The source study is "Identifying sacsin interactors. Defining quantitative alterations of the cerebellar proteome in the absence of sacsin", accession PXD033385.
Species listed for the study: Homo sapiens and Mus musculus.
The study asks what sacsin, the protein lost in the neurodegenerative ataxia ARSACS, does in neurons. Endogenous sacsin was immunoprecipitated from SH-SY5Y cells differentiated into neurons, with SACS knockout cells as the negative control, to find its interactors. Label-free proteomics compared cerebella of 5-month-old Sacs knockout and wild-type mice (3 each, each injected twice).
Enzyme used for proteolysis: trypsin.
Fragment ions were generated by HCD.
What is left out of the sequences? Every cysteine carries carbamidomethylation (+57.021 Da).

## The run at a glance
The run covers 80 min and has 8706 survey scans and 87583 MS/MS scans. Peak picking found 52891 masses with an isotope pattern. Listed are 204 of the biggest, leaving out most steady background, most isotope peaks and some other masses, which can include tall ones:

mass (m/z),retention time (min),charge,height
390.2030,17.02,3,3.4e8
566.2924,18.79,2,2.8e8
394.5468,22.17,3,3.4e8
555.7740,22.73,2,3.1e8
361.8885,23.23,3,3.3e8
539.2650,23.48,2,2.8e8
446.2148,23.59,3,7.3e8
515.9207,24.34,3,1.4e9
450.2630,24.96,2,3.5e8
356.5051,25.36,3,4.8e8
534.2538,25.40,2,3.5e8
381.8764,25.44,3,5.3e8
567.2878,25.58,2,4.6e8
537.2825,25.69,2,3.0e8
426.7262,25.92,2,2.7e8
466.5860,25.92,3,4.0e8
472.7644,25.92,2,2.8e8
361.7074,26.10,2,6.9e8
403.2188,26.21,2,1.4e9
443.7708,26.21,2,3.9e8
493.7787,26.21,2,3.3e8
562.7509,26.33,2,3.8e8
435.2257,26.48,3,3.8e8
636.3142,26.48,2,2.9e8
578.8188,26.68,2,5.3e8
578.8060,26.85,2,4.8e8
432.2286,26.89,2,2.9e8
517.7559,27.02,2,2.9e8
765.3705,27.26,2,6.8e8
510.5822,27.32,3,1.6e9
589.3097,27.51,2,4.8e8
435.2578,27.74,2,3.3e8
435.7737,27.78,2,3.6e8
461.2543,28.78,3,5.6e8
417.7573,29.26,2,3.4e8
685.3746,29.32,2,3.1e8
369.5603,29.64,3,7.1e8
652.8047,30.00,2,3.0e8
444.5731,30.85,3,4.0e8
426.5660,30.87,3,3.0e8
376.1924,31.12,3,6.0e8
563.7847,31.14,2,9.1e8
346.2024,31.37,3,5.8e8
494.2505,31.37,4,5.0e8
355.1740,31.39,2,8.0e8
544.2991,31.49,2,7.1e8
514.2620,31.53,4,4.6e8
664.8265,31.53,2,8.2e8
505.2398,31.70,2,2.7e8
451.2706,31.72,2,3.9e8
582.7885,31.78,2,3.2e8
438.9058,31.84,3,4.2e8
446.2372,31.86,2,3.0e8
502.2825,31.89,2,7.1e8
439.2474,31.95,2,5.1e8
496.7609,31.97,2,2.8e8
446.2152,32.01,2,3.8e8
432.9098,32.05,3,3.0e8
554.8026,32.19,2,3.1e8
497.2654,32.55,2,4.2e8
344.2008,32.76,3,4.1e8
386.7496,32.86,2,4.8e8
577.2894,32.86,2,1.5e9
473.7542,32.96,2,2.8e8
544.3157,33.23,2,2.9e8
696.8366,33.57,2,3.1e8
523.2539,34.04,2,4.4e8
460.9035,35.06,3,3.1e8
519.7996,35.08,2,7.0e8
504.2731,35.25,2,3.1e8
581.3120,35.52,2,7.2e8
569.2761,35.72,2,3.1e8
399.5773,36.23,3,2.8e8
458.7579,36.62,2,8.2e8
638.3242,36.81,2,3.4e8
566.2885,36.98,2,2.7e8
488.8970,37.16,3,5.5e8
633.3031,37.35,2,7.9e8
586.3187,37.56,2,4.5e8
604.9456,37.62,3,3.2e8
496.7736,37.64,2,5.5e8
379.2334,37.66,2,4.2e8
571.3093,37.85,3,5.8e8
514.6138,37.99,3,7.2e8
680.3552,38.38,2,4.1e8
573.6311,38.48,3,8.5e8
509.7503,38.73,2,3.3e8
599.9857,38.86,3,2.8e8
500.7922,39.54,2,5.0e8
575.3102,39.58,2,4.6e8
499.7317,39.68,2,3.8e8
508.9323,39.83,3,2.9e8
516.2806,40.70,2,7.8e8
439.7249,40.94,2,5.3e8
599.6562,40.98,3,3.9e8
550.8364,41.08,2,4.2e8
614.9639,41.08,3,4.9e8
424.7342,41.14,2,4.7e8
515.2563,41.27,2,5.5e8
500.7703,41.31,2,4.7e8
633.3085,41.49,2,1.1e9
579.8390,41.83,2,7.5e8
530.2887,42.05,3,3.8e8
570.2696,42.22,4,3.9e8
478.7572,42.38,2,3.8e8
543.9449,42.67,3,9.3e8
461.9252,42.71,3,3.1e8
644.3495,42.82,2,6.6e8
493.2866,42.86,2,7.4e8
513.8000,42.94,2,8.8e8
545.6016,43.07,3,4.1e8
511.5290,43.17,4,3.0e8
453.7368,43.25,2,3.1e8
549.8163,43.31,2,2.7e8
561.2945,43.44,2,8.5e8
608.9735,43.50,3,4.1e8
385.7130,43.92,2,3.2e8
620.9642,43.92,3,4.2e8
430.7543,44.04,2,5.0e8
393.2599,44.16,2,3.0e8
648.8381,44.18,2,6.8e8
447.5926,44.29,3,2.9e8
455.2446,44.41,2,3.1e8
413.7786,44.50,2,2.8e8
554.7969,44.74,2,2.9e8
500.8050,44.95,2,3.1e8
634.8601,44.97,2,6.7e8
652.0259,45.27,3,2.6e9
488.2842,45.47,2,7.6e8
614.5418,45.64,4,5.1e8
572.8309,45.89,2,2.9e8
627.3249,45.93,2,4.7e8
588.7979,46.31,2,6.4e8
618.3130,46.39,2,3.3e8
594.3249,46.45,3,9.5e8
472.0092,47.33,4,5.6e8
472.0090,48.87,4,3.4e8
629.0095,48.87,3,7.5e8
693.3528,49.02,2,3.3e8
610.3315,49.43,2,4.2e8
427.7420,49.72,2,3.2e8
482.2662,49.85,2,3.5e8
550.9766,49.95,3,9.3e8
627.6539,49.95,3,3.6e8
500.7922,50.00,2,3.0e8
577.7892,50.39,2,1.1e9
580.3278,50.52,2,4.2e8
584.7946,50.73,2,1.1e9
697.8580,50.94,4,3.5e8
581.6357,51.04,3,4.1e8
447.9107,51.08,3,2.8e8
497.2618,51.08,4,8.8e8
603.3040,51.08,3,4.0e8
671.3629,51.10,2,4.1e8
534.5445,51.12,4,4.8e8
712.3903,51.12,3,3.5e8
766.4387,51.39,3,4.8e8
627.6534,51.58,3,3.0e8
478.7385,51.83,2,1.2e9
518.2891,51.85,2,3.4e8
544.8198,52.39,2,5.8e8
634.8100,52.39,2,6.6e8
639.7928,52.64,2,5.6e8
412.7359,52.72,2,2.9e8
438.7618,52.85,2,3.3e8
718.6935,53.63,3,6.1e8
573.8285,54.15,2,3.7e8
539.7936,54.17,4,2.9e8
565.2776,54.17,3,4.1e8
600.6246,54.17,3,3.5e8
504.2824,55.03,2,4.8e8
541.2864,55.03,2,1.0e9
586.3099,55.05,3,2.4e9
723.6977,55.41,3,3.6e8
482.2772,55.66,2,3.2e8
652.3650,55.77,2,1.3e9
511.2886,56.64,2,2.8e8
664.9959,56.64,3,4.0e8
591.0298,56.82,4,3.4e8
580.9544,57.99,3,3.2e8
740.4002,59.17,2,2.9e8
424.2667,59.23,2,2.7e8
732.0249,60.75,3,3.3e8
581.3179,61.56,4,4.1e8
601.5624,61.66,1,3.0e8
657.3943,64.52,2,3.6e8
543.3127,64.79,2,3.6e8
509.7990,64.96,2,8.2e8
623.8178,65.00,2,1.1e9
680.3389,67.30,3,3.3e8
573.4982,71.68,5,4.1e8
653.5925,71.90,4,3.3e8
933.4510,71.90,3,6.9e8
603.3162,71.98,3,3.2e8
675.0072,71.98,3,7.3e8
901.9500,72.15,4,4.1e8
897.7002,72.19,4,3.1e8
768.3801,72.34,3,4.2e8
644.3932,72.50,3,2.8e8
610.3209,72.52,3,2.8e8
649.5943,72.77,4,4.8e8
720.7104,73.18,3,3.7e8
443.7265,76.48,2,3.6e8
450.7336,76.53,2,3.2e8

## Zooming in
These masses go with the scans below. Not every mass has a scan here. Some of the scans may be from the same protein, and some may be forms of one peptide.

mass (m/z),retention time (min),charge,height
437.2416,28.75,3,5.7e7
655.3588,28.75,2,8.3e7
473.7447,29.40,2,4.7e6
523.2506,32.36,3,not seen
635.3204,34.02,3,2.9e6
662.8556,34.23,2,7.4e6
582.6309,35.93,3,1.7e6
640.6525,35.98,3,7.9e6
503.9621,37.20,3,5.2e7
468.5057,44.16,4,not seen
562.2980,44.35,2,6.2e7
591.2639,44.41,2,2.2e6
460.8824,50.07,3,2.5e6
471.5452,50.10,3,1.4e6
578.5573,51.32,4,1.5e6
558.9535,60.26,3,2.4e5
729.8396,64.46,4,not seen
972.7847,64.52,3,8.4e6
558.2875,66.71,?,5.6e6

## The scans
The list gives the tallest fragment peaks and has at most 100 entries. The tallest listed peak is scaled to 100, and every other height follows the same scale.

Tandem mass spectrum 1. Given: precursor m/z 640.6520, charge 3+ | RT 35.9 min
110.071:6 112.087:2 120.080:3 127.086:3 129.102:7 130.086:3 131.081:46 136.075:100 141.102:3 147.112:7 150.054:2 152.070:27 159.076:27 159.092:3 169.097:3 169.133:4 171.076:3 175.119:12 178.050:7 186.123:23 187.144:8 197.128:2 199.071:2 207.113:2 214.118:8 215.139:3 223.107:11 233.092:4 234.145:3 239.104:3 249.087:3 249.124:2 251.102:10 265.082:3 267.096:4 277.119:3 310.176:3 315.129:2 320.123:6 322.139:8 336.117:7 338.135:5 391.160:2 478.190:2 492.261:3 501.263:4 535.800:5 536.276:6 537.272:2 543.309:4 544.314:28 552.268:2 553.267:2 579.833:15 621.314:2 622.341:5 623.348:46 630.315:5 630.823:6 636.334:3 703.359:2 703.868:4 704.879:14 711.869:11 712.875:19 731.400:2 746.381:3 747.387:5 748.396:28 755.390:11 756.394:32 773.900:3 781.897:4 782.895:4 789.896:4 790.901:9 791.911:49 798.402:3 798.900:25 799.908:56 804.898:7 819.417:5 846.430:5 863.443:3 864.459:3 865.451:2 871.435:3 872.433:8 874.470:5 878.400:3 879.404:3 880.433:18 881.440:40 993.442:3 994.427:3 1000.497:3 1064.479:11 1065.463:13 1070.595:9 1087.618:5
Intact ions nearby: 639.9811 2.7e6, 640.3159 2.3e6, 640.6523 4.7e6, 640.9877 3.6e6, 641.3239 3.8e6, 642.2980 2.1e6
Peak identities: no assignments
Ranked matches: unassigned

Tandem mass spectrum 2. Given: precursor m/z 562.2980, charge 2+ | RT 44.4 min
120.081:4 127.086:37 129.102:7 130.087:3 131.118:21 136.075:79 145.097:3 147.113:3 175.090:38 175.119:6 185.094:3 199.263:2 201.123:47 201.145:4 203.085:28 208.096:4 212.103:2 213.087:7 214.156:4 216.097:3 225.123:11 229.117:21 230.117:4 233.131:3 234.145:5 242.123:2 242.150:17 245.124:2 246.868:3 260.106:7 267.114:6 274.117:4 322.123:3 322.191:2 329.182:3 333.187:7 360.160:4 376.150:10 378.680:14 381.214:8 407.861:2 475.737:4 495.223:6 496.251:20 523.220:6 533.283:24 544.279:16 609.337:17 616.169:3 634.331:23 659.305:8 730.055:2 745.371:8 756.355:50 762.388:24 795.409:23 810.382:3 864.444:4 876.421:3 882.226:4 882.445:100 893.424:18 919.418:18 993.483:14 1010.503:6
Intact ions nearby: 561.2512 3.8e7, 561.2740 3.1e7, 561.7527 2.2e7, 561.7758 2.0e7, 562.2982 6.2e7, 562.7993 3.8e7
Peak identities:
- y1 +R, 175.12
- y3 +AS, 333.19
- y4 +Y, 496.25
- y5 +L, 609.34
- y6 +W, 795.41
- y7 +S, 882.45
- y8 +Q, 1010.50
- b2 +LQ, 242.15
- b3 +S, 329.18
- y2-NH3, 245.12
- y8-NH3, 993.48
- b2-NH3, 225.12
- a2, 214.16
- imm(Y), 136.08
Ranked matches:
  LQSWLYASR | 99%
Protein: NADH dehydrogenase [ubiquinone] 1 alpha subcomplex subunit 10, mitochondrial (Ndufa10, Q99LC3)
Probably mixed in: AMYPDYFSK/2 at m/z 561.25, with y1 147.11, b2 203.09, y2 234.15, y3 381.21, y4 544.28, y5 659.31, y6 756.36, y7 919.42

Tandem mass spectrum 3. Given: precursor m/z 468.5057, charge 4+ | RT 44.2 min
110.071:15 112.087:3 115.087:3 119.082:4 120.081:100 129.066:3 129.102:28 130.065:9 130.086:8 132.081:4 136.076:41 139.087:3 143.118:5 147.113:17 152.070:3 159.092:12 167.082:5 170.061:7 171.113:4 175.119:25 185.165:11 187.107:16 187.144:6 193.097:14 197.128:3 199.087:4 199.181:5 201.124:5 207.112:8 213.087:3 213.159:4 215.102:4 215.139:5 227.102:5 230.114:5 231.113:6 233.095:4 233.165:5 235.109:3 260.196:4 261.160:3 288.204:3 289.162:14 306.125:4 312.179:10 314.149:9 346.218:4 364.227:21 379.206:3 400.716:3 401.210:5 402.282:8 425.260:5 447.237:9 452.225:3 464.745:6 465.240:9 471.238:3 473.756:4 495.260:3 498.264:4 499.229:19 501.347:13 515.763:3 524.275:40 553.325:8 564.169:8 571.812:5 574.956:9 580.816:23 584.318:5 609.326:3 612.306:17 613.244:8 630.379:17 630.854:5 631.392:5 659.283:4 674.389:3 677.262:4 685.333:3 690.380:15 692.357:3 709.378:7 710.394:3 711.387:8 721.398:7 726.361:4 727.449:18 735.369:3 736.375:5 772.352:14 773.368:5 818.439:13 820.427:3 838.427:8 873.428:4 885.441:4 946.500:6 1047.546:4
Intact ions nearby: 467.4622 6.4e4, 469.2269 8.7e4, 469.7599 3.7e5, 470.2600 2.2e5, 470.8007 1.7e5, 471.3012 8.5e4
Peak identities:
- y1 +R, 175.12
- y2 +H, 312.18
- y3 +I, 425.26
- y4 +Q, 553.33
- y5 +H, 690.38
- y6 +Q, 818.44
- y7 +Q, 946.50
- y7²⁺, 473.76
- y8 +T, 1047.55
- y8²⁺, 524.28
- y9²⁺ +I, 580.82
- b6, 499.23
- b7 +I, 612.31
- b8 +V, 711.39
- y6-NH3²⁺, 401.21
- y7-NH3²⁺, 465.24
- y8-NH3²⁺, 515.76
- y9-H2O²⁺, 571.81
- a6, 471.24
- a7, 584.32
- int. S[-18.0106]PF, 314.15
- int. HQI, 379.21
- imm(H), 110.07
- imm(R-NH3), 112.09
- imm(F), 120.08
Ranked matches:
  GGS[-18.0106]PFAIVITQQHQIHR | 80%
Protein: Nuclear receptor coactivator 5 (Ncoa5, Q91W39), if the peptide is right

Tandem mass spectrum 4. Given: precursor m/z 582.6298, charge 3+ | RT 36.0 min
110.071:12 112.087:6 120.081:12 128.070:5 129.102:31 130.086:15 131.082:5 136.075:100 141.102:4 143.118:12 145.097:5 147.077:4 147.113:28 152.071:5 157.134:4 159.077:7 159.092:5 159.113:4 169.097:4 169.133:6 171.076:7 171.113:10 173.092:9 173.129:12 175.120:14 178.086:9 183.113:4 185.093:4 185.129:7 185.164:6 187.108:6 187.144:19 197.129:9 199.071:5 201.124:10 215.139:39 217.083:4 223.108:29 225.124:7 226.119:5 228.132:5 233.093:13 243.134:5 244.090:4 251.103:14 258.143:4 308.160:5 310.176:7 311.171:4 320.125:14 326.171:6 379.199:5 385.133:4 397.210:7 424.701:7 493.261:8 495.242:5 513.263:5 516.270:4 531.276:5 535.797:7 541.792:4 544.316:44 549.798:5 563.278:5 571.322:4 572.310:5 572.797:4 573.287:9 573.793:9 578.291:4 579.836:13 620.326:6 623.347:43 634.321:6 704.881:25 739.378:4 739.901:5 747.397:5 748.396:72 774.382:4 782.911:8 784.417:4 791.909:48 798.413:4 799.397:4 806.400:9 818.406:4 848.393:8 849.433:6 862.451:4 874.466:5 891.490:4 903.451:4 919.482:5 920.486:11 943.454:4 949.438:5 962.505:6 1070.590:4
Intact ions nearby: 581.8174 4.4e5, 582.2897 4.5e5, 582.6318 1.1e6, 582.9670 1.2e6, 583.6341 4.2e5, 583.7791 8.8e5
Peak identities:
- y1 +R, 175.12
- y8, 891.49
- y10²⁺ +PV, 544.32
- y11²⁺ +A, 579.84
- y12²⁺ +S, 623.35
- y13²⁺ +Y, 704.88
- y14²⁺ +S, 748.40
- y15²⁺ +S, 791.91
- b2 +YS, 251.10
- y8-NH3, 874.47
- y10-NH3, 1070.59
- y10-NH3²⁺, 535.80
- y11-NH3²⁺, 571.32
- y14-H2O²⁺, 739.38
- y15-H2O²⁺, 782.91
- b2-H2O, 233.09
- b3-H2O, 320.13
- a2, 223.11
- int. SA-CO, 131.08
- int. AP-CO, 141.10
- int. SA, 159.08
- int. VS-CO, 159.11
- int. AP, 169.10
- int. PV-CO, 169.13
- int. SL-CO, 173.13
- int. SL-H2O, 183.11
- int. VS, 187.11
- int. PV, 197.13
- int. SL, 201.12
- imm(R-NH3), 112.09
- imm(Y), 136.08
Ranked matches:
  YSSYSAPVSSSLSVRR | 99%
Protein: Neurofilament light polypeptide (Nefl, P08551)

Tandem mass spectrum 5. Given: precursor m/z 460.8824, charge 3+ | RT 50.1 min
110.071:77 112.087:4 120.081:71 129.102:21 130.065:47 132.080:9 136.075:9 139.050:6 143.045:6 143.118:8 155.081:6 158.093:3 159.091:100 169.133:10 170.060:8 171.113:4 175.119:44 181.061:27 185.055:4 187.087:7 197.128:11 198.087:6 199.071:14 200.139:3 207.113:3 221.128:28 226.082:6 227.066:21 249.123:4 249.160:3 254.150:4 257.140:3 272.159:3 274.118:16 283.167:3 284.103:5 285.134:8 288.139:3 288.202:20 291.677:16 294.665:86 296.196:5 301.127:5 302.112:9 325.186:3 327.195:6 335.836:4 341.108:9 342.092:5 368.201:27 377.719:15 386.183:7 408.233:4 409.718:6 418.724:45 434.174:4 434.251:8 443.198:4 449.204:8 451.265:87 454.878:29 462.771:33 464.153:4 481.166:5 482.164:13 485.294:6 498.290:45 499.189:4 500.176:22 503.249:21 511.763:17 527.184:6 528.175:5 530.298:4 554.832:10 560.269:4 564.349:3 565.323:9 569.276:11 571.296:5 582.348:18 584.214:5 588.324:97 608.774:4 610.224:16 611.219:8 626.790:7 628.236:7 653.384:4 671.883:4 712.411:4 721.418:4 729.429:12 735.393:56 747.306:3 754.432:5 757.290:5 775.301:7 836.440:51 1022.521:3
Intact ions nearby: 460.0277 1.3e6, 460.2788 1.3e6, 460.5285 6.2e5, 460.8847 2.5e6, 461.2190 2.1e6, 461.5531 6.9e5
Peak identities:
- y1 +R, 175.12
- y2 +L, 288.20
- y3 +Y, 451.27
- y4 +H, 588.32
- y4²⁺, 294.67
- y5 +F, 735.39
- y5²⁺, 368.20
- y6 +T, 836.44
- y6²⁺, 418.72
- y7 +W, 1022.52
- y7²⁺, 511.76
- y8²⁺ +D, 569.28
- y9²⁺ +D, 626.79
- y1-NH3, 158.09
- y4-NH3, 571.30
- y6-H2O²⁺, 409.72
- y7-NH3²⁺, 503.25
- y8-H2O²⁺, 560.27
- b2-H2O, 226.08
- b2-NH3, 227.07
- b3-H2O, 341.11
- b3-NH3, 342.09
- b4-H2O, 527.18
- b4-NH3, 528.18
- b5-H2O, 628.24
- b6-H2O, 775.30
- parent-H2O³⁺, 454.88
- int. TF-CO, 221.13
- int. TF, 249.12
- int. FH-CO, 257.14
- int. DW-CO, 274.12
- int. FH, 285.13
- int. HY, 301.13
- int. DW, 302.11
- int. TFH, 386.18
- imm(H), 110.07
- imm(R-NH3), 112.09
- imm(F), 120.08
- imm(Y), 136.08
- imm(W), 159.09
Ranked matches:
  QDDWTFHYLR | 99%
Protein: NADH dehydrogenase [ubiquinone] 1 alpha subcomplex subunit 10, mitochondrial (Ndufa10, Q99LC3)
Probably mixed in: AKPVVSFIAGITAPPGRR/4 at m/z 460.02, with b2 200.14, y4 485.29, y5 582.35, y6 653.38, b7 729.43, y7 754.43

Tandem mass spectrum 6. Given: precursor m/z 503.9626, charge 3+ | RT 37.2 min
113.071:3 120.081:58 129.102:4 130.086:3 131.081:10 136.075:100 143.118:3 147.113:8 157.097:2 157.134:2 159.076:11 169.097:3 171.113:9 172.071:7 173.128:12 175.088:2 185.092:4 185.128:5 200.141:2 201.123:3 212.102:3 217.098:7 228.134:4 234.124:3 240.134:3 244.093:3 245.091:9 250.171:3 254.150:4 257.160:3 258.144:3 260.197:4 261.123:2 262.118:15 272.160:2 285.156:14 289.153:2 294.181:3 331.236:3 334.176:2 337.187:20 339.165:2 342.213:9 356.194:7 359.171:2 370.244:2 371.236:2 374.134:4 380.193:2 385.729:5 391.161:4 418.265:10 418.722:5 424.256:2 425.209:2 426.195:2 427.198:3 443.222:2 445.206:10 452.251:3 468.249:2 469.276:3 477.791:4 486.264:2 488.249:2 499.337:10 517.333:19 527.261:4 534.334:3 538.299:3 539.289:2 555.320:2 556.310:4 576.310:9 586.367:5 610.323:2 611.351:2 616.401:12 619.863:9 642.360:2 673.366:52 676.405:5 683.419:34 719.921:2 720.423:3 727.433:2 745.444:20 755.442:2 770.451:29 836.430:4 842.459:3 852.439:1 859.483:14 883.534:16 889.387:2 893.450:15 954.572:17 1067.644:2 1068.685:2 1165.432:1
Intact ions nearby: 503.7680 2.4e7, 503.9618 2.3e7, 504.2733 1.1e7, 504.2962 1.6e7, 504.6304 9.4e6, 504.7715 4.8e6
Peak identities:
- y1 +K, 147.11
- y4 +PVR, 499.34
- y4²⁺, 250.17
- y5 +S, 586.37
- y6 +P, 683.42
- y6²⁺, 342.21
- y7 +S, 770.45
- y7²⁺, 385.73
- y8 +L, 883.53
- y9 +A, 954.57
- y9²⁺, 477.79
- y10²⁺ +I, 534.33
- y12²⁺ +GN, 619.86
- y13²⁺ +I, 676.41
- y14²⁺ +S, 719.92
- b2 +AS, 159.08
- b3 +I, 272.16
- b5 +GN, 443.22
- b6 +I, 556.31
- y1-H2O, 129.10
- y1-NH3, 130.09
- y9-NH3²⁺, 469.28
- y12-NH3²⁺, 611.35
- b3-H2O, 254.15
- b5-H2O, 425.21
- b5-NH3, 426.20
- b6-H2O, 538.30
- b7-NH3, 610.32
- a2, 131.08
- parent²⁺, 755.44
- int. SIG-H2O, 240.13
- int. SIG, 258.14
- int. IGN, 285.16
- int. GNIA, 356.19
- y14²⁺ isotope, 720.42
Ranked matches:
  ASIGNIALSPSPVRK | 99%
Protein: SH3-containing GRB2-like protein 3-interacting protein 1 (Sgip1, Q8VD37)
Probably mixed in: FNEVVSALK/2 at m/z 503.78, with y2 260.20, b2 262.12, y3 331.24, b3 391.16, y4 418.27, y5 517.33, y6 616.40, y7 745.44, y8 859.48

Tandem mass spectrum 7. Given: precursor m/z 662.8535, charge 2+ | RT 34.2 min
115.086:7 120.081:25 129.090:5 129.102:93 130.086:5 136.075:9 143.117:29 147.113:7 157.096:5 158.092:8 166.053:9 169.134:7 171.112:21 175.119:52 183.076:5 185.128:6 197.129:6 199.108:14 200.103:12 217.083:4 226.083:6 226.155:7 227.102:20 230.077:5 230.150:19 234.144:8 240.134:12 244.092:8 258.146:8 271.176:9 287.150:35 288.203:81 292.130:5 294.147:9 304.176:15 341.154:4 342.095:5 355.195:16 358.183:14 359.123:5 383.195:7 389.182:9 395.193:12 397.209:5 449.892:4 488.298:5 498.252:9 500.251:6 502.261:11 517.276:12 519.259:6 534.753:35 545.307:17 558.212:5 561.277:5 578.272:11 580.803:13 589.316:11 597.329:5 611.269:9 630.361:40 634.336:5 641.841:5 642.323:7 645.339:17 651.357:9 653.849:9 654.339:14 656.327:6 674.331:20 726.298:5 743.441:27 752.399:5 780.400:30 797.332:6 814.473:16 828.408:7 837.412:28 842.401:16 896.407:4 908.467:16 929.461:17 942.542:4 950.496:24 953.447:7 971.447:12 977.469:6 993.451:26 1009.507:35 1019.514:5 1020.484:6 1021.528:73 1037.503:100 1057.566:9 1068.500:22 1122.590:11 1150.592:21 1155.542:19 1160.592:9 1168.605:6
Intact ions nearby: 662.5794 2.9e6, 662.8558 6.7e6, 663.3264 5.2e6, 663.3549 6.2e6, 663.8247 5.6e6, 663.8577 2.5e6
Peak identities:
- y1 +R, 175.12
- y2 +I, 288.20
- y4 +QE, 545.31
- y6 +YE, 837.41
- y7 +L, 950.50
- y8 +A, 1021.53
- y9²⁺ +R, 589.32
- b2 +FR, 304.18
- b4 +AL, 488.30
- b5 +Y, 651.36
- b6 +E, 780.40
- b7 +Q, 908.47
- b8 +E, 1037.50
- b8²⁺, 519.26
- b9 +I, 1150.59
- y1-NH3, 158.09
- y2-NH3, 271.18
- y5-H2O, 656.33
- y8-H2O²⁺, 502.26
- y9-NH3, 1160.59
- y9-NH3²⁺, 580.80
- b2-NH3, 287.15
- b3-NH3, 358.18
- b5-NH3, 634.34
- b8-NH3, 1020.48
- a8, 1009.51
- a9, 1122.59
- parent-H2O²⁺, 653.85
- parent-NH3²⁺, 654.34
- int. AL, 185.13
- imm(F), 120.08
- imm(Y), 136.08
Ranked matches:
  FRALYEQEIR | 99%
Protein: Neurofilament light polypeptide (Nefl, P08551)
Probably mixed in: AVSPENMVTYSK/2 at m/z 663.32, with y1 147.11, b2 171.11, y2 234.14, b3 258.15, b4 355.20, y3 397.21, y4 498.25, y7 842.40, y8 971.45, y9 1068.50

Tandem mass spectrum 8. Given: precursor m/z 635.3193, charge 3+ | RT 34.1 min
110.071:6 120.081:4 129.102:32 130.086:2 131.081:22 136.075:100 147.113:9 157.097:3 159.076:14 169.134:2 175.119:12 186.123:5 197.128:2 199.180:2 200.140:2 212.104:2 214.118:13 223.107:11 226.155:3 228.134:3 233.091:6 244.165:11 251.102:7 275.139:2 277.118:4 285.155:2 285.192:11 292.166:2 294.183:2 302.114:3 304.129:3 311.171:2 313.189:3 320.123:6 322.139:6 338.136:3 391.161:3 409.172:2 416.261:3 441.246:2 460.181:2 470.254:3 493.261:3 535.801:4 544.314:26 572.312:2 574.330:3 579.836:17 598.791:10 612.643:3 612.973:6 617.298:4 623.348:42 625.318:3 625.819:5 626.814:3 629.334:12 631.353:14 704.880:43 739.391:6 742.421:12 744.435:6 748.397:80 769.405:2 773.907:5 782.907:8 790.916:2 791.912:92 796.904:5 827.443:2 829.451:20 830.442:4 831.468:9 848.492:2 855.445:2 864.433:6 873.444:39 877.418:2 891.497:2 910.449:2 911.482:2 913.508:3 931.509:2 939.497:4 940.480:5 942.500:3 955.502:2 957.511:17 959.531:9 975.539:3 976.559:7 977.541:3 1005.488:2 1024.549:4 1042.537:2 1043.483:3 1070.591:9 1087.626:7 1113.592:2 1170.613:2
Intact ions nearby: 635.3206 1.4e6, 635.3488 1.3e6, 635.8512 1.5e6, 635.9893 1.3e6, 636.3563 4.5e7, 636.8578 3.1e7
Against scan 4, the neutral mass is about 158.07 Da heavier. Shared peaks include that scan's y1, y8, y10²⁺, y11²⁺, y12²⁺, y13²⁺, y14²⁺ and y15²⁺. Moved by the same mass: that scan's b2 to 409.17 (b4 here).
Peak identities:
- y1 +R, 175.12
- y8, 891.50
- y10 +PV, 1087.63
- y10²⁺, 544.31
- y11²⁺ +A, 579.84
- y12²⁺ +S, 623.35
- y13²⁺ +Y, 704.88
- y14²⁺ +S, 748.40
- y15²⁺ +S, 791.91
- y16²⁺ +Y, 873.44
- b2 +SA, 159.08
- b3 +Y, 322.14
- b4 +S, 409.17
- y10-NH3, 1070.59
- y10-NH3²⁺, 535.80
- y14-H2O²⁺, 739.39
- y15-H2O²⁺, 782.91
- y16-H2O²⁺, 864.43
- b3-H2O, 304.13
- b4-H2O, 391.16
- a2, 131.08
- int. PV-CO, 169.13
- int. PV, 197.13
- int. YS-CO, 223.11
- int. YS-H2O, 233.09
- int. YS, 251.10
- int. YSS-H2O, 320.12
- int. YSS, 338.14
- imm(Y), 136.08
Ranked matches:
  SAYSSYSAPVSSSLSVRR | 99%
Protein: Neurofilament light polypeptide (Nefl, P08551)

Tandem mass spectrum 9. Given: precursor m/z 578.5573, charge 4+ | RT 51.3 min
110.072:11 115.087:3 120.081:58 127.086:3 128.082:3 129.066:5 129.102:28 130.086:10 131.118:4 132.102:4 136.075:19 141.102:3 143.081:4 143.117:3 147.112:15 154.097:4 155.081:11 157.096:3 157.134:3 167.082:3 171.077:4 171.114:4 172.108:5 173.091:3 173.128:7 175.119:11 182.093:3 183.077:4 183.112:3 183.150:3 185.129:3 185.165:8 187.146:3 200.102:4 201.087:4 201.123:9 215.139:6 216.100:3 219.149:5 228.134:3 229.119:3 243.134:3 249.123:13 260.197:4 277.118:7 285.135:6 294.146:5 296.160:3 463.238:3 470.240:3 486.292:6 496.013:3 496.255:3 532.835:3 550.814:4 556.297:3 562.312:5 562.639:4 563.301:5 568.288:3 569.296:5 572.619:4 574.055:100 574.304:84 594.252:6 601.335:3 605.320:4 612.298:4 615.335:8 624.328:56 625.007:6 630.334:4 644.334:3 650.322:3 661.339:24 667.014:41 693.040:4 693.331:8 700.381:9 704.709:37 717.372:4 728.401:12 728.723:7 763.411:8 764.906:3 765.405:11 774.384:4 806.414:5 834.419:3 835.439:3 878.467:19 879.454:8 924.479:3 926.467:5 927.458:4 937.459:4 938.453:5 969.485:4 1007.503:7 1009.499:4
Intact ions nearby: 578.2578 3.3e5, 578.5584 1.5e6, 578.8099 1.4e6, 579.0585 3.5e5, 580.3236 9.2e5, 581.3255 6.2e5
Peak identities:
- y1 +R, 175.12
- y5, 601.34
- y8²⁺ +TLR, 486.29
- y9²⁺ +E, 550.81
- y10²⁺ +E, 615.34
- y12²⁺ +GL, 700.38
- y13²⁺ +E, 764.91
- y14³⁺ +R, 562.31
- y15³⁺ +E, 605.32
- y16³⁺ +G, 624.33
- y17³⁺ +Q, 667.01
- y18³⁺ +L, 704.71
- y19³⁺ +A, 728.40
- b2 +QA, 200.10
- b9, 969.49
- y16-NH3²⁺, 927.46
- b2-H2O, 182.09
- b2-NH3, 183.08
- b3-NH3, 296.16
- b7-H2O, 765.41
- a2, 172.11
- parent-H2O⁴⁺, 574.06
- parent-NH3⁴⁺, 574.30
- int. GL-CO, 143.12
- int. AL-CO, 157.13
- int. GL, 171.11
- int. AL, 185.13
- int. TL-CO, 187.15
- int. TL, 215.14
- int. NL, 228.13
- int. LE, 243.13
Ranked matches:
  QALQGEREGLEETLRNLQAR | 99%
Protein: Neurofilament light polypeptide (Nefl, P08551)

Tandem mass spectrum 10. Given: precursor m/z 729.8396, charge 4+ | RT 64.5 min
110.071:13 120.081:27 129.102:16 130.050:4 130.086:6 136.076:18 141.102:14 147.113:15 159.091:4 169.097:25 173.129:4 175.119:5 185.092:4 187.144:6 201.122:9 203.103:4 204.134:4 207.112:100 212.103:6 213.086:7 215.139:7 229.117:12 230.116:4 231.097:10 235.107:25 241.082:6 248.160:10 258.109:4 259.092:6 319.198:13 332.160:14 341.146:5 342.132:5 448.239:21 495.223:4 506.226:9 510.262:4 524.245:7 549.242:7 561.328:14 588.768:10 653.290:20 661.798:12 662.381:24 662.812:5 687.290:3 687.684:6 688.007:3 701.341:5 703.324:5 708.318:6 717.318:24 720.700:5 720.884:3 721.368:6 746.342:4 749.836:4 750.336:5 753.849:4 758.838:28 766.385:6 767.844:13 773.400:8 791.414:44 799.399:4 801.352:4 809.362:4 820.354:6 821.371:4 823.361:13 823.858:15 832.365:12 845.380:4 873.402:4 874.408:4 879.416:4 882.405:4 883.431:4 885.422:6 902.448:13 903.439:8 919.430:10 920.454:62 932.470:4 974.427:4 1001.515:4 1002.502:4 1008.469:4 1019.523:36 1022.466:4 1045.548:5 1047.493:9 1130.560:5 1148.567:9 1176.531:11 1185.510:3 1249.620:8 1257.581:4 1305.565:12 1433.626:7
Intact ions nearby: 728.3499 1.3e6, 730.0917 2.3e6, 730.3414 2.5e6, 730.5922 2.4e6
Peak identities:
- y1 +K, 147.11
- y2 +T, 248.16
- y3 +A, 319.20
- y4 +E, 448.24
- y5 +I, 561.33
- y6 +T, 662.38
- y7 +E, 791.41
- y8 +E, 920.45
- y9 +V, 1019.52
- y9²⁺, 510.26
- y10 +E, 1148.57
- y11 +T, 1249.62
- y15²⁺, 882.41
- y21²⁺, 1257.58
- b2 +SF, 235.11
- b3 +P, 332.16
- y1-H2O, 129.10
- y1-NH3, 130.09
- y7-H2O, 773.40
- y8-H2O, 902.45
- y8-NH3, 903.44
- y9-H2O, 1001.52
- y9-NH3, 1002.50
- y10-H2O, 1130.56
- y15-H2O²⁺, 873.40
- a2, 207.11
- int. PA-CO, 141.10
- int. PA, 169.10
- int. TI-CO, 187.14
- int. EV-CO, 201.12
- int. TE-CO, 203.10
- int. TE-H2O, 213.09
- int. TI, 215.14
- int. EV, 229.12
- int. TE, 231.10
- int. EE-H2O, 241.08
- int. QE, 258.11
- int. EE, 259.09
- int. PAYY, 495.22
- imm(H), 110.07
- imm(F), 120.08
- imm(Y), 136.08
Ranked matches:
  SFPAYYTSHVQEEQTEVEETIEATK | 99%
Protein: Neurofilament light polypeptide (Nefl, P08551)

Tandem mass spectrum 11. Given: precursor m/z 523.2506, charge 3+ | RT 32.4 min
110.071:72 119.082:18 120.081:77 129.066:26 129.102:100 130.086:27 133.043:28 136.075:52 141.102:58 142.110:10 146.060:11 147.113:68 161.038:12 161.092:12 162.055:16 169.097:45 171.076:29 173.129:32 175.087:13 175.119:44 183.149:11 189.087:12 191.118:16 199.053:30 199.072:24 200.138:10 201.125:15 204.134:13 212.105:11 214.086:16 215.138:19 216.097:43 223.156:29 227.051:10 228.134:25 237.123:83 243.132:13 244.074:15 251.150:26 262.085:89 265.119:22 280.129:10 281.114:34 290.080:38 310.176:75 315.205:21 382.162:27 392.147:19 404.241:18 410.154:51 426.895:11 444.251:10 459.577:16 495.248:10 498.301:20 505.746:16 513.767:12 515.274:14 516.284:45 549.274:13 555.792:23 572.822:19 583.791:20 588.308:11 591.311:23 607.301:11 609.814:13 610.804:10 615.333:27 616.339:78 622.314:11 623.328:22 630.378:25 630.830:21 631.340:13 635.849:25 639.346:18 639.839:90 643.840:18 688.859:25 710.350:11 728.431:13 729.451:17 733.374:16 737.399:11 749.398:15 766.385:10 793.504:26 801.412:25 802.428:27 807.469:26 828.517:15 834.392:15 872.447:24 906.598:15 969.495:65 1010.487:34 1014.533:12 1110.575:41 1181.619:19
Peak identities:
- y1 +K, 147.11
- y2 +Y, 310.18
- y6, 807.47
- y6²⁺, 404.24
- y9 +STD, 1110.58
- y9²⁺, 555.79
- y10 +A, 1181.62
- y10²⁺, 591.31
- y11²⁺ +P, 639.84
- y11³⁺, 426.90
- b2 +CE, 290.08
- y1-H2O, 129.10
- y1-NH3, 130.09
- y11-H2O²⁺, 630.83
- a1, 133.04
- a2, 262.09
- int. DLRI, 498.30
- imm(Y), 136.08
Ranked matches:
  CEPASTDLRIDYK | 99%
Protein: SH3-containing GRB2-like protein 3-interacting protein 1 (Sgip1, Q8VD37)

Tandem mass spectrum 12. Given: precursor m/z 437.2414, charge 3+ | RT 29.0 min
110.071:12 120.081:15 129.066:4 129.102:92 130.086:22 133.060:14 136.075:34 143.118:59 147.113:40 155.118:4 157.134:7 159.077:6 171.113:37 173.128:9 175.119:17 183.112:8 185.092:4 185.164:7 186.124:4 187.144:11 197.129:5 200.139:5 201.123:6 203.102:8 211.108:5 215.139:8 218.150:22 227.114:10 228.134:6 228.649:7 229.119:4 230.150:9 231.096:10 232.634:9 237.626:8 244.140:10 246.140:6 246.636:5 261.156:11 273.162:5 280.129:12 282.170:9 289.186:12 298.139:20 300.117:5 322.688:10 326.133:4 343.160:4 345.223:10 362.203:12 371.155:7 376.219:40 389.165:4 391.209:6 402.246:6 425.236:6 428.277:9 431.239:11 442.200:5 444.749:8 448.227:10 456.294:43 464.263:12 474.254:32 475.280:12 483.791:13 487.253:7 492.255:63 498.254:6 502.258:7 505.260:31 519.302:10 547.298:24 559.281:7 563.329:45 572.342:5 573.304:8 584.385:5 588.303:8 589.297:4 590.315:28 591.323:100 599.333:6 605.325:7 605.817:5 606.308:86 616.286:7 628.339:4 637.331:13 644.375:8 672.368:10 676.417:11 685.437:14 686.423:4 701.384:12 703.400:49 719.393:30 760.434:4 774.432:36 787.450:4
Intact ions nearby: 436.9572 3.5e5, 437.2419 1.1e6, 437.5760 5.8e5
Peak identities:
- y1 +K, 147.11
- y2 +A, 218.15
- y3 +A, 289.19
- y4 +S, 376.22
- y5 +E, 505.26
- y6 +T, 606.31
- y7 +L, 719.39
- b2 +SR, 244.14
- b3 +F, 391.21
- b4 +T, 492.26
- b5 +V, 591.32
- y1-H2O, 129.10
- y1-NH3, 130.09
- y2-H2O, 200.14
- y2-NH3, 201.12
- y5-H2O, 487.25
- y6-H2O, 588.30
- y7-H2O, 701.38
- b2-NH3, 227.11
- b4-H2O²⁺, 237.63
- b7-H2O, 787.45
- b9-H2O²⁺, 502.26
- a4, 464.26
- a5, 563.33
- parent-H2O³⁺, 431.24
- int. TESA, 389.17
- imm(F), 120.08
Ranked matches:
  SRFTVLTESAAK | 99%
Protein: Neurofilament light polypeptide (Nefl, P08551)

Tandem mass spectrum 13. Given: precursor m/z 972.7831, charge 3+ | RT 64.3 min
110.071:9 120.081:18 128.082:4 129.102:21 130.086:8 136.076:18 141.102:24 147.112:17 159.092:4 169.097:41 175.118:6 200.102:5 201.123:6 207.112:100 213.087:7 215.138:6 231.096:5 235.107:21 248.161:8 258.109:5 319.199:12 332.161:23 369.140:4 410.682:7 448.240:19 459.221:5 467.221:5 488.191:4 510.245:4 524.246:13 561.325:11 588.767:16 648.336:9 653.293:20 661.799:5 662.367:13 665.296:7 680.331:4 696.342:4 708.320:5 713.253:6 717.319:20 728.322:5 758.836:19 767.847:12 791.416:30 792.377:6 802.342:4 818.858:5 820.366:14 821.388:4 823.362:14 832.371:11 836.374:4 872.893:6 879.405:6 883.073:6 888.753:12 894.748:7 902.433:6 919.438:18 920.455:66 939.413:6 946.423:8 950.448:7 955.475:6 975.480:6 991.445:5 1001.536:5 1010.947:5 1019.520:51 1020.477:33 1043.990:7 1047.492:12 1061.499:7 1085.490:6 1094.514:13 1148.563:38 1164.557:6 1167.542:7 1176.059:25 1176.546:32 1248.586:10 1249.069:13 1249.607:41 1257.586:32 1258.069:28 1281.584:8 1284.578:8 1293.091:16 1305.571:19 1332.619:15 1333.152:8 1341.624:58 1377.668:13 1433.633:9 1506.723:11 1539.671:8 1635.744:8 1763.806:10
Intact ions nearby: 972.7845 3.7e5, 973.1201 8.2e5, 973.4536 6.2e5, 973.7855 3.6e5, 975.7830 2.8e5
Same neutral mass as scan 10, at another charge and at about the same time. The peaks in common include scan 10's y5, y6, y7, y8, y9, y10, y11 and y21²⁺.
Peak identities:
- y1 +K, 147.11
- y2 +T, 248.16
- y3 +A, 319.20
- y4 +E, 448.24
- y5 +I, 561.33
- y6 +T, 662.37
- y7 +E, 791.42
- y8 +E, 920.46
- y9 +V, 1019.52
- y10 +E, 1148.56
- y11 +T, 1249.61
- y12 +Q, 1377.67
- y13 +E, 1506.72
- y14 +E, 1635.74
- y15 +Q, 1763.81
- y18²⁺ +SHV, 1043.99
- y19²⁺ +T, 1094.51
- y20²⁺ +Y, 1176.06
- y21²⁺ +Y, 1257.59
- y22²⁺ +A, 1293.09
- y23²⁺ +P, 1341.62
- y23³⁺, 894.75
- b2 +SF, 235.11
- b3 +P, 332.16
- b11, 1281.58
- b13 +EE, 1539.67
- y1-H2O, 129.10
- y1-NH3, 130.09
- y8-H2O, 902.43
- y12-H2O²⁺, 680.33
- y19-H2O²⁺, 1085.49
- y20-NH3²⁺, 1167.54
- y21-H2O²⁺, 1248.59
- y21-NH3²⁺, 1249.07
- y22-NH3²⁺, 1284.58
- y23-H2O²⁺, 1332.62
- a2, 207.11
- int. PA-CO, 141.10
- int. PA, 169.10
- int. TE-H2O, 213.09
- int. TI, 215.14
- int. TE, 231.10
- int. QE, 258.11
- imm(H), 110.07
- imm(F), 120.08
- imm(Y), 136.08
Ranked matches:
  SFPAYYTSHVQEEQTEVEETIEATK | 99%
Protein: Neurofilament light polypeptide (Nefl, P08551)

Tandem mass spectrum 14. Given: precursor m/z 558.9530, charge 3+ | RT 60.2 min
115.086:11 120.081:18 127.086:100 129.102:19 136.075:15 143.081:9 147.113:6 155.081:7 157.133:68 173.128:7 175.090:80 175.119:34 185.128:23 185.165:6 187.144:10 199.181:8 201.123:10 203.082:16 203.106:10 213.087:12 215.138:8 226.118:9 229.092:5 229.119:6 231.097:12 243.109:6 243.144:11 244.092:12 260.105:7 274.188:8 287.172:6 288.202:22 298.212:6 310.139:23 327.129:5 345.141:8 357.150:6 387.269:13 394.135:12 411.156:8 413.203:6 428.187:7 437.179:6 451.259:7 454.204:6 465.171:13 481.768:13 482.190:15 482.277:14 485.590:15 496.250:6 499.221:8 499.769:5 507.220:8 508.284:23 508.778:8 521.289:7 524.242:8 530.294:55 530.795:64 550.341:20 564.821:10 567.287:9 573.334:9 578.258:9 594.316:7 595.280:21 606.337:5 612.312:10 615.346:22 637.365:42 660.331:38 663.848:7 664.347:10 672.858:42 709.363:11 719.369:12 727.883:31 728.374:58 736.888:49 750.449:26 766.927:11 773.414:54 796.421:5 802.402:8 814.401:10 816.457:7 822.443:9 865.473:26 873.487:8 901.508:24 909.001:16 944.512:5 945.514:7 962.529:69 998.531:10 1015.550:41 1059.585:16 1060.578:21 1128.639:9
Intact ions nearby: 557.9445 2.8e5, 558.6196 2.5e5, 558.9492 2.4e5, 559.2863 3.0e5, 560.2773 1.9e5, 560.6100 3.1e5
Peak identities:
- y1 +R, 175.12
- y2 +L, 288.20
- y5 +ENE, 660.33
- y6 +L, 773.41
- y7 +K, 901.51
- y7²⁺, 451.26
- y8 +N, 1015.55
- y8²⁺, 508.28
- y9 +I, 1128.64
- y9²⁺, 564.82
- y10²⁺ +T, 615.35
- y11²⁺ +D, 672.86
- y12²⁺ +Q, 736.89
- y13²⁺ +M, 802.40
- b2 +AM, 203.08
- y8-NH3, 998.53
- y8-NH3²⁺, 499.77
- y10-H2O²⁺, 606.34
- y11-H2O²⁺, 663.85
- y11-NH3²⁺, 664.35
- y12-H2O²⁺, 727.88
- y12-NH3²⁺, 728.37
- a2, 175.09
- int. QDT-H2O, 327.13
- int. QDT, 345.14
Ranked matches:
  AMQDTINKLENELR | 99%
Protein: Neurofilament light polypeptide (Nefl, P08551)

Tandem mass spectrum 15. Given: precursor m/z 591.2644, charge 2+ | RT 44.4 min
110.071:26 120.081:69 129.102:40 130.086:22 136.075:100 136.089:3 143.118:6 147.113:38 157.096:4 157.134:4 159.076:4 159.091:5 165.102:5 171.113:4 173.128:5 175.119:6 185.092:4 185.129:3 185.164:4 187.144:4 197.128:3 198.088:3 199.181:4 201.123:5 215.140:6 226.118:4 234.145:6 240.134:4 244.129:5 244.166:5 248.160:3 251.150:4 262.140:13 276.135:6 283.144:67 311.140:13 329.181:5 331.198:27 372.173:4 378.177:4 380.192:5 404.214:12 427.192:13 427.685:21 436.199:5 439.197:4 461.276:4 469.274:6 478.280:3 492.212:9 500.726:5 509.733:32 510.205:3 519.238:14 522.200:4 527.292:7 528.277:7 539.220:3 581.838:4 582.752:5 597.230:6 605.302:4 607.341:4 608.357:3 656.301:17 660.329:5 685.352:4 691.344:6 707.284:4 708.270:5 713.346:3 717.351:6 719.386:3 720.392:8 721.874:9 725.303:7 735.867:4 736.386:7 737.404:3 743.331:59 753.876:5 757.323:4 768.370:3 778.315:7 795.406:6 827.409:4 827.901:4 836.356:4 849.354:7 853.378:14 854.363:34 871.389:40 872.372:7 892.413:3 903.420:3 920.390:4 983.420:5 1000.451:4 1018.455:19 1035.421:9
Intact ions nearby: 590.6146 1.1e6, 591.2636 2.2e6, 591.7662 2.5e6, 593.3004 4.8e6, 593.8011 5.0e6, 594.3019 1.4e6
Peak identities:
- y1 +K, 147.11
- y2 +D, 262.14
- y4 +AA, 404.21
- y5 +D, 519.24
- y6 +H, 656.30
- y7 +S, 743.33
- y7²⁺, 372.17
- y8 +Q, 871.39
- y8²⁺, 436.20
- y9 +F, 1018.46
- y9²⁺, 509.73
- b2 +YF, 311.14
- b3 +Q, 439.20
- b6 +SHD, 778.32
- b7 +A, 849.35
- b8 +A, 920.39
- b9 +D, 1035.42
- y1-H2O, 129.10
- y1-NH3, 130.09
- y2-H2O, 244.13
- y8-H2O, 853.38
- y8-NH3, 854.36
- y8-H2O²⁺, 427.19
- y8-NH3²⁺, 427.69
- y9-H2O, 1000.45
- y9-H2O²⁺, 500.73
- a2, 283.14
- parent-NH3²⁺, 582.75
- int. FQ, 276.14
- imm(H), 110.07
- imm(F), 120.08
- imm(Y), 136.08
Ranked matches:
  YFQSHDAADK | 99%
Protein: Heterogeneous nuclear ribonucleoprotein A0 (Hnrnpa0, Q9CX86)

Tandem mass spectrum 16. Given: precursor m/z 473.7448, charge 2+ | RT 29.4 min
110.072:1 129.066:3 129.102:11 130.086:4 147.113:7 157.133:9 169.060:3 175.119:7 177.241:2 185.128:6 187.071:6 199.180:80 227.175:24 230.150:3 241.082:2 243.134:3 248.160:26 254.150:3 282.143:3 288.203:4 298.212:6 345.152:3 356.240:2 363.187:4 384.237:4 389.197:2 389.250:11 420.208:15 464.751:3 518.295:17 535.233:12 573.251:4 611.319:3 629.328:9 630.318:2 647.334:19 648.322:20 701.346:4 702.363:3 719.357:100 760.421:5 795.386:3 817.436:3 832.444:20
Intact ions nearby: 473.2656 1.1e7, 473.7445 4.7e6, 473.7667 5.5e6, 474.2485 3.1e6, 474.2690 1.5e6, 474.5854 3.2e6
Peak identities:
- y1 +R, 175.12
- y2 +L, 288.20
- y3 +T, 389.25
- y4 +E, 518.30
- y5 +E, 647.33
- y6 +L, 760.42
- y7 +G, 817.44
- b2 +EG, 187.07
- y5-H2O, 629.33
- b2-H2O, 169.06
- b3-H2O, 282.14
Ranked matches:
  EGLEETLR | 99%
Protein: Neurofilament light polypeptide (Nefl, P08551)
Probably mixed in: IIALDGDTK/2 at m/z 473.27, with y1 147.11, b2 227.18, y2 248.16, b3 298.21, y3 363.19, y4 420.21, y5 535.23, y6 648.32, y7 719.36, y8 832.44

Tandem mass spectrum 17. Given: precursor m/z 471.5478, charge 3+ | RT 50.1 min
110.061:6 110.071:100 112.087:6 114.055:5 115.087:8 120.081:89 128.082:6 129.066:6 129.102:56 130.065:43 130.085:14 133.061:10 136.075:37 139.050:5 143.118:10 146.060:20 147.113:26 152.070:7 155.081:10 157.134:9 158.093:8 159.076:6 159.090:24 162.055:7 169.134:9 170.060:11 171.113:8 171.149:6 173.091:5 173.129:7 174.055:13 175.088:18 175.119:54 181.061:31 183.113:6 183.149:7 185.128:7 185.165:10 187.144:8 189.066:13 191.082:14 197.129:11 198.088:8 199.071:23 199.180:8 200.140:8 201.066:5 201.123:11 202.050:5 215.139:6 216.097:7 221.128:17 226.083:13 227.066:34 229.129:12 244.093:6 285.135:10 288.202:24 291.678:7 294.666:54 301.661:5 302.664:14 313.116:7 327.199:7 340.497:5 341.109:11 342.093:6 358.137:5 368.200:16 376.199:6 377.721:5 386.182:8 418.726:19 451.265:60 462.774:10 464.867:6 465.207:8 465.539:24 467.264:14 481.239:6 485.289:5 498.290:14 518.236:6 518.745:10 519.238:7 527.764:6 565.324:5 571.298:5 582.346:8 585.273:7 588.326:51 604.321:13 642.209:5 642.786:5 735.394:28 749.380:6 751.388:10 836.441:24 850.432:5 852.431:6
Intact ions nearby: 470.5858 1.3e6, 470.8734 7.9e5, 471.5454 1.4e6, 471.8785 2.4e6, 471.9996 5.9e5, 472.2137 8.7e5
Relative to scan 5, the neutral mass is about 32.00 Da heavier. Shared peaks include scan 5's y2, y3, y4, y4²⁺, y5, y5²⁺, y6 and y6²⁺. Moved by the same mass, divided by the ion's charge: scan 5's y7²⁺ to 527.76, y8²⁺ to 585.27, y9²⁺ to 642.79.
Peak identities:
- y1 +R, 175.12
- y2 +L, 288.20
- y3 +Y, 451.27
- y4 +H, 588.33
- y4²⁺, 294.67
- y5 +F, 735.39
- y5²⁺, 368.20
- y6 +T, 836.44
- y6²⁺, 418.73
- y7²⁺ +W[+31.9898], 527.76
- y8²⁺ +D, 585.27
- y9²⁺ +D, 642.79
- b2 +QD, 244.09
- y1-NH3, 158.09
- y4-NH3, 571.30
- b2-H2O, 226.08
- b2-NH3, 227.07
- b3-H2O, 341.11
- b3-NH3, 342.09
- a2, 216.10
- parent-H2O³⁺, 465.54
- int. FH, 285.14
- int. TFH, 386.18
- imm(H), 110.07
- imm(R-NH3), 112.09
- imm(F), 120.08
- imm(Y), 136.08
- imm(W), 159.09
Ranked matches:
  QDDW[+31.9898]TFHYLR | 90%
Protein: NADH dehydrogenase [ubiquinone] 1 alpha subcomplex subunit 10, mitochondrial (Ndufa10, Q99LC3)

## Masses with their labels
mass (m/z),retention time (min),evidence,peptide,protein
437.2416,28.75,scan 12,SRFTVLTESAAK,Nefl
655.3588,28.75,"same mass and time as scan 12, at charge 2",SRFTVLTESAAK,Nefl
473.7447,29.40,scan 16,EGLEETLR,Nefl
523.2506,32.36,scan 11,CEPASTDLRIDYK,Sgip1
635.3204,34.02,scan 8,SAYSSYSAPVSSSLSVRR,Nefl
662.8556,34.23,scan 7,FRALYEQEIR,Nefl
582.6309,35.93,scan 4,YSSYSAPVSSSLSVRR,Nefl
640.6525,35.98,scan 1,unlabelled,-
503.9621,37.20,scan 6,ASIGNIALSPSPVRK,Sgip1
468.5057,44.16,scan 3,GGS[-18.0106]PFAIVITQQHQIHR (uncertain),"Ncoa5, if the peptide is right"
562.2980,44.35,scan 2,LQSWLYASR,Ndufa10
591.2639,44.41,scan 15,YFQSHDAADK,Hnrnpa0
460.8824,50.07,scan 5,QDDWTFHYLR,Ndufa10
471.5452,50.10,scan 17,QDDW[+31.9898]TFHYLR,Ndufa10
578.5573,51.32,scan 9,QALQGEREGLEETLRNLQAR,Nefl
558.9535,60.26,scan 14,AMQDTINKLENELR,Nefl
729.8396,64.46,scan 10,SFPAYYTSHVQEEQTEVEETIEATK,Nefl
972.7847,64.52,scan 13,SFPAYYTSHVQEEQTEVEETIEATK,Nefl
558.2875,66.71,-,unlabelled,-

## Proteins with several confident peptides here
- Scans 2, 5 and 17: 2 peptides of NADH dehydrogenase [ubiquinone] 1 alpha subcomplex subunit 10, mitochondrial (Ndufa10, Q99LC3). These scans cover residues 131-139 and 286-295 of its 355 residues.
- Scans 4, 7, 8, 9, 10, 12, 13, 14 and 16: 8 peptides of Neurofilament light polypeptide (Nefl, P08551). These scans cover residues 38-55, 135-144, 158-177, 283-294, 347-360 and 439-463 of its 543 residues.
- Scans 6 and 11: 2 peptides of SH3-containing GRB2-like protein 3-interacting protein 1 (Sgip1, Q8VD37). These scans cover residues 141-155 and 674-686 of its 806 residues.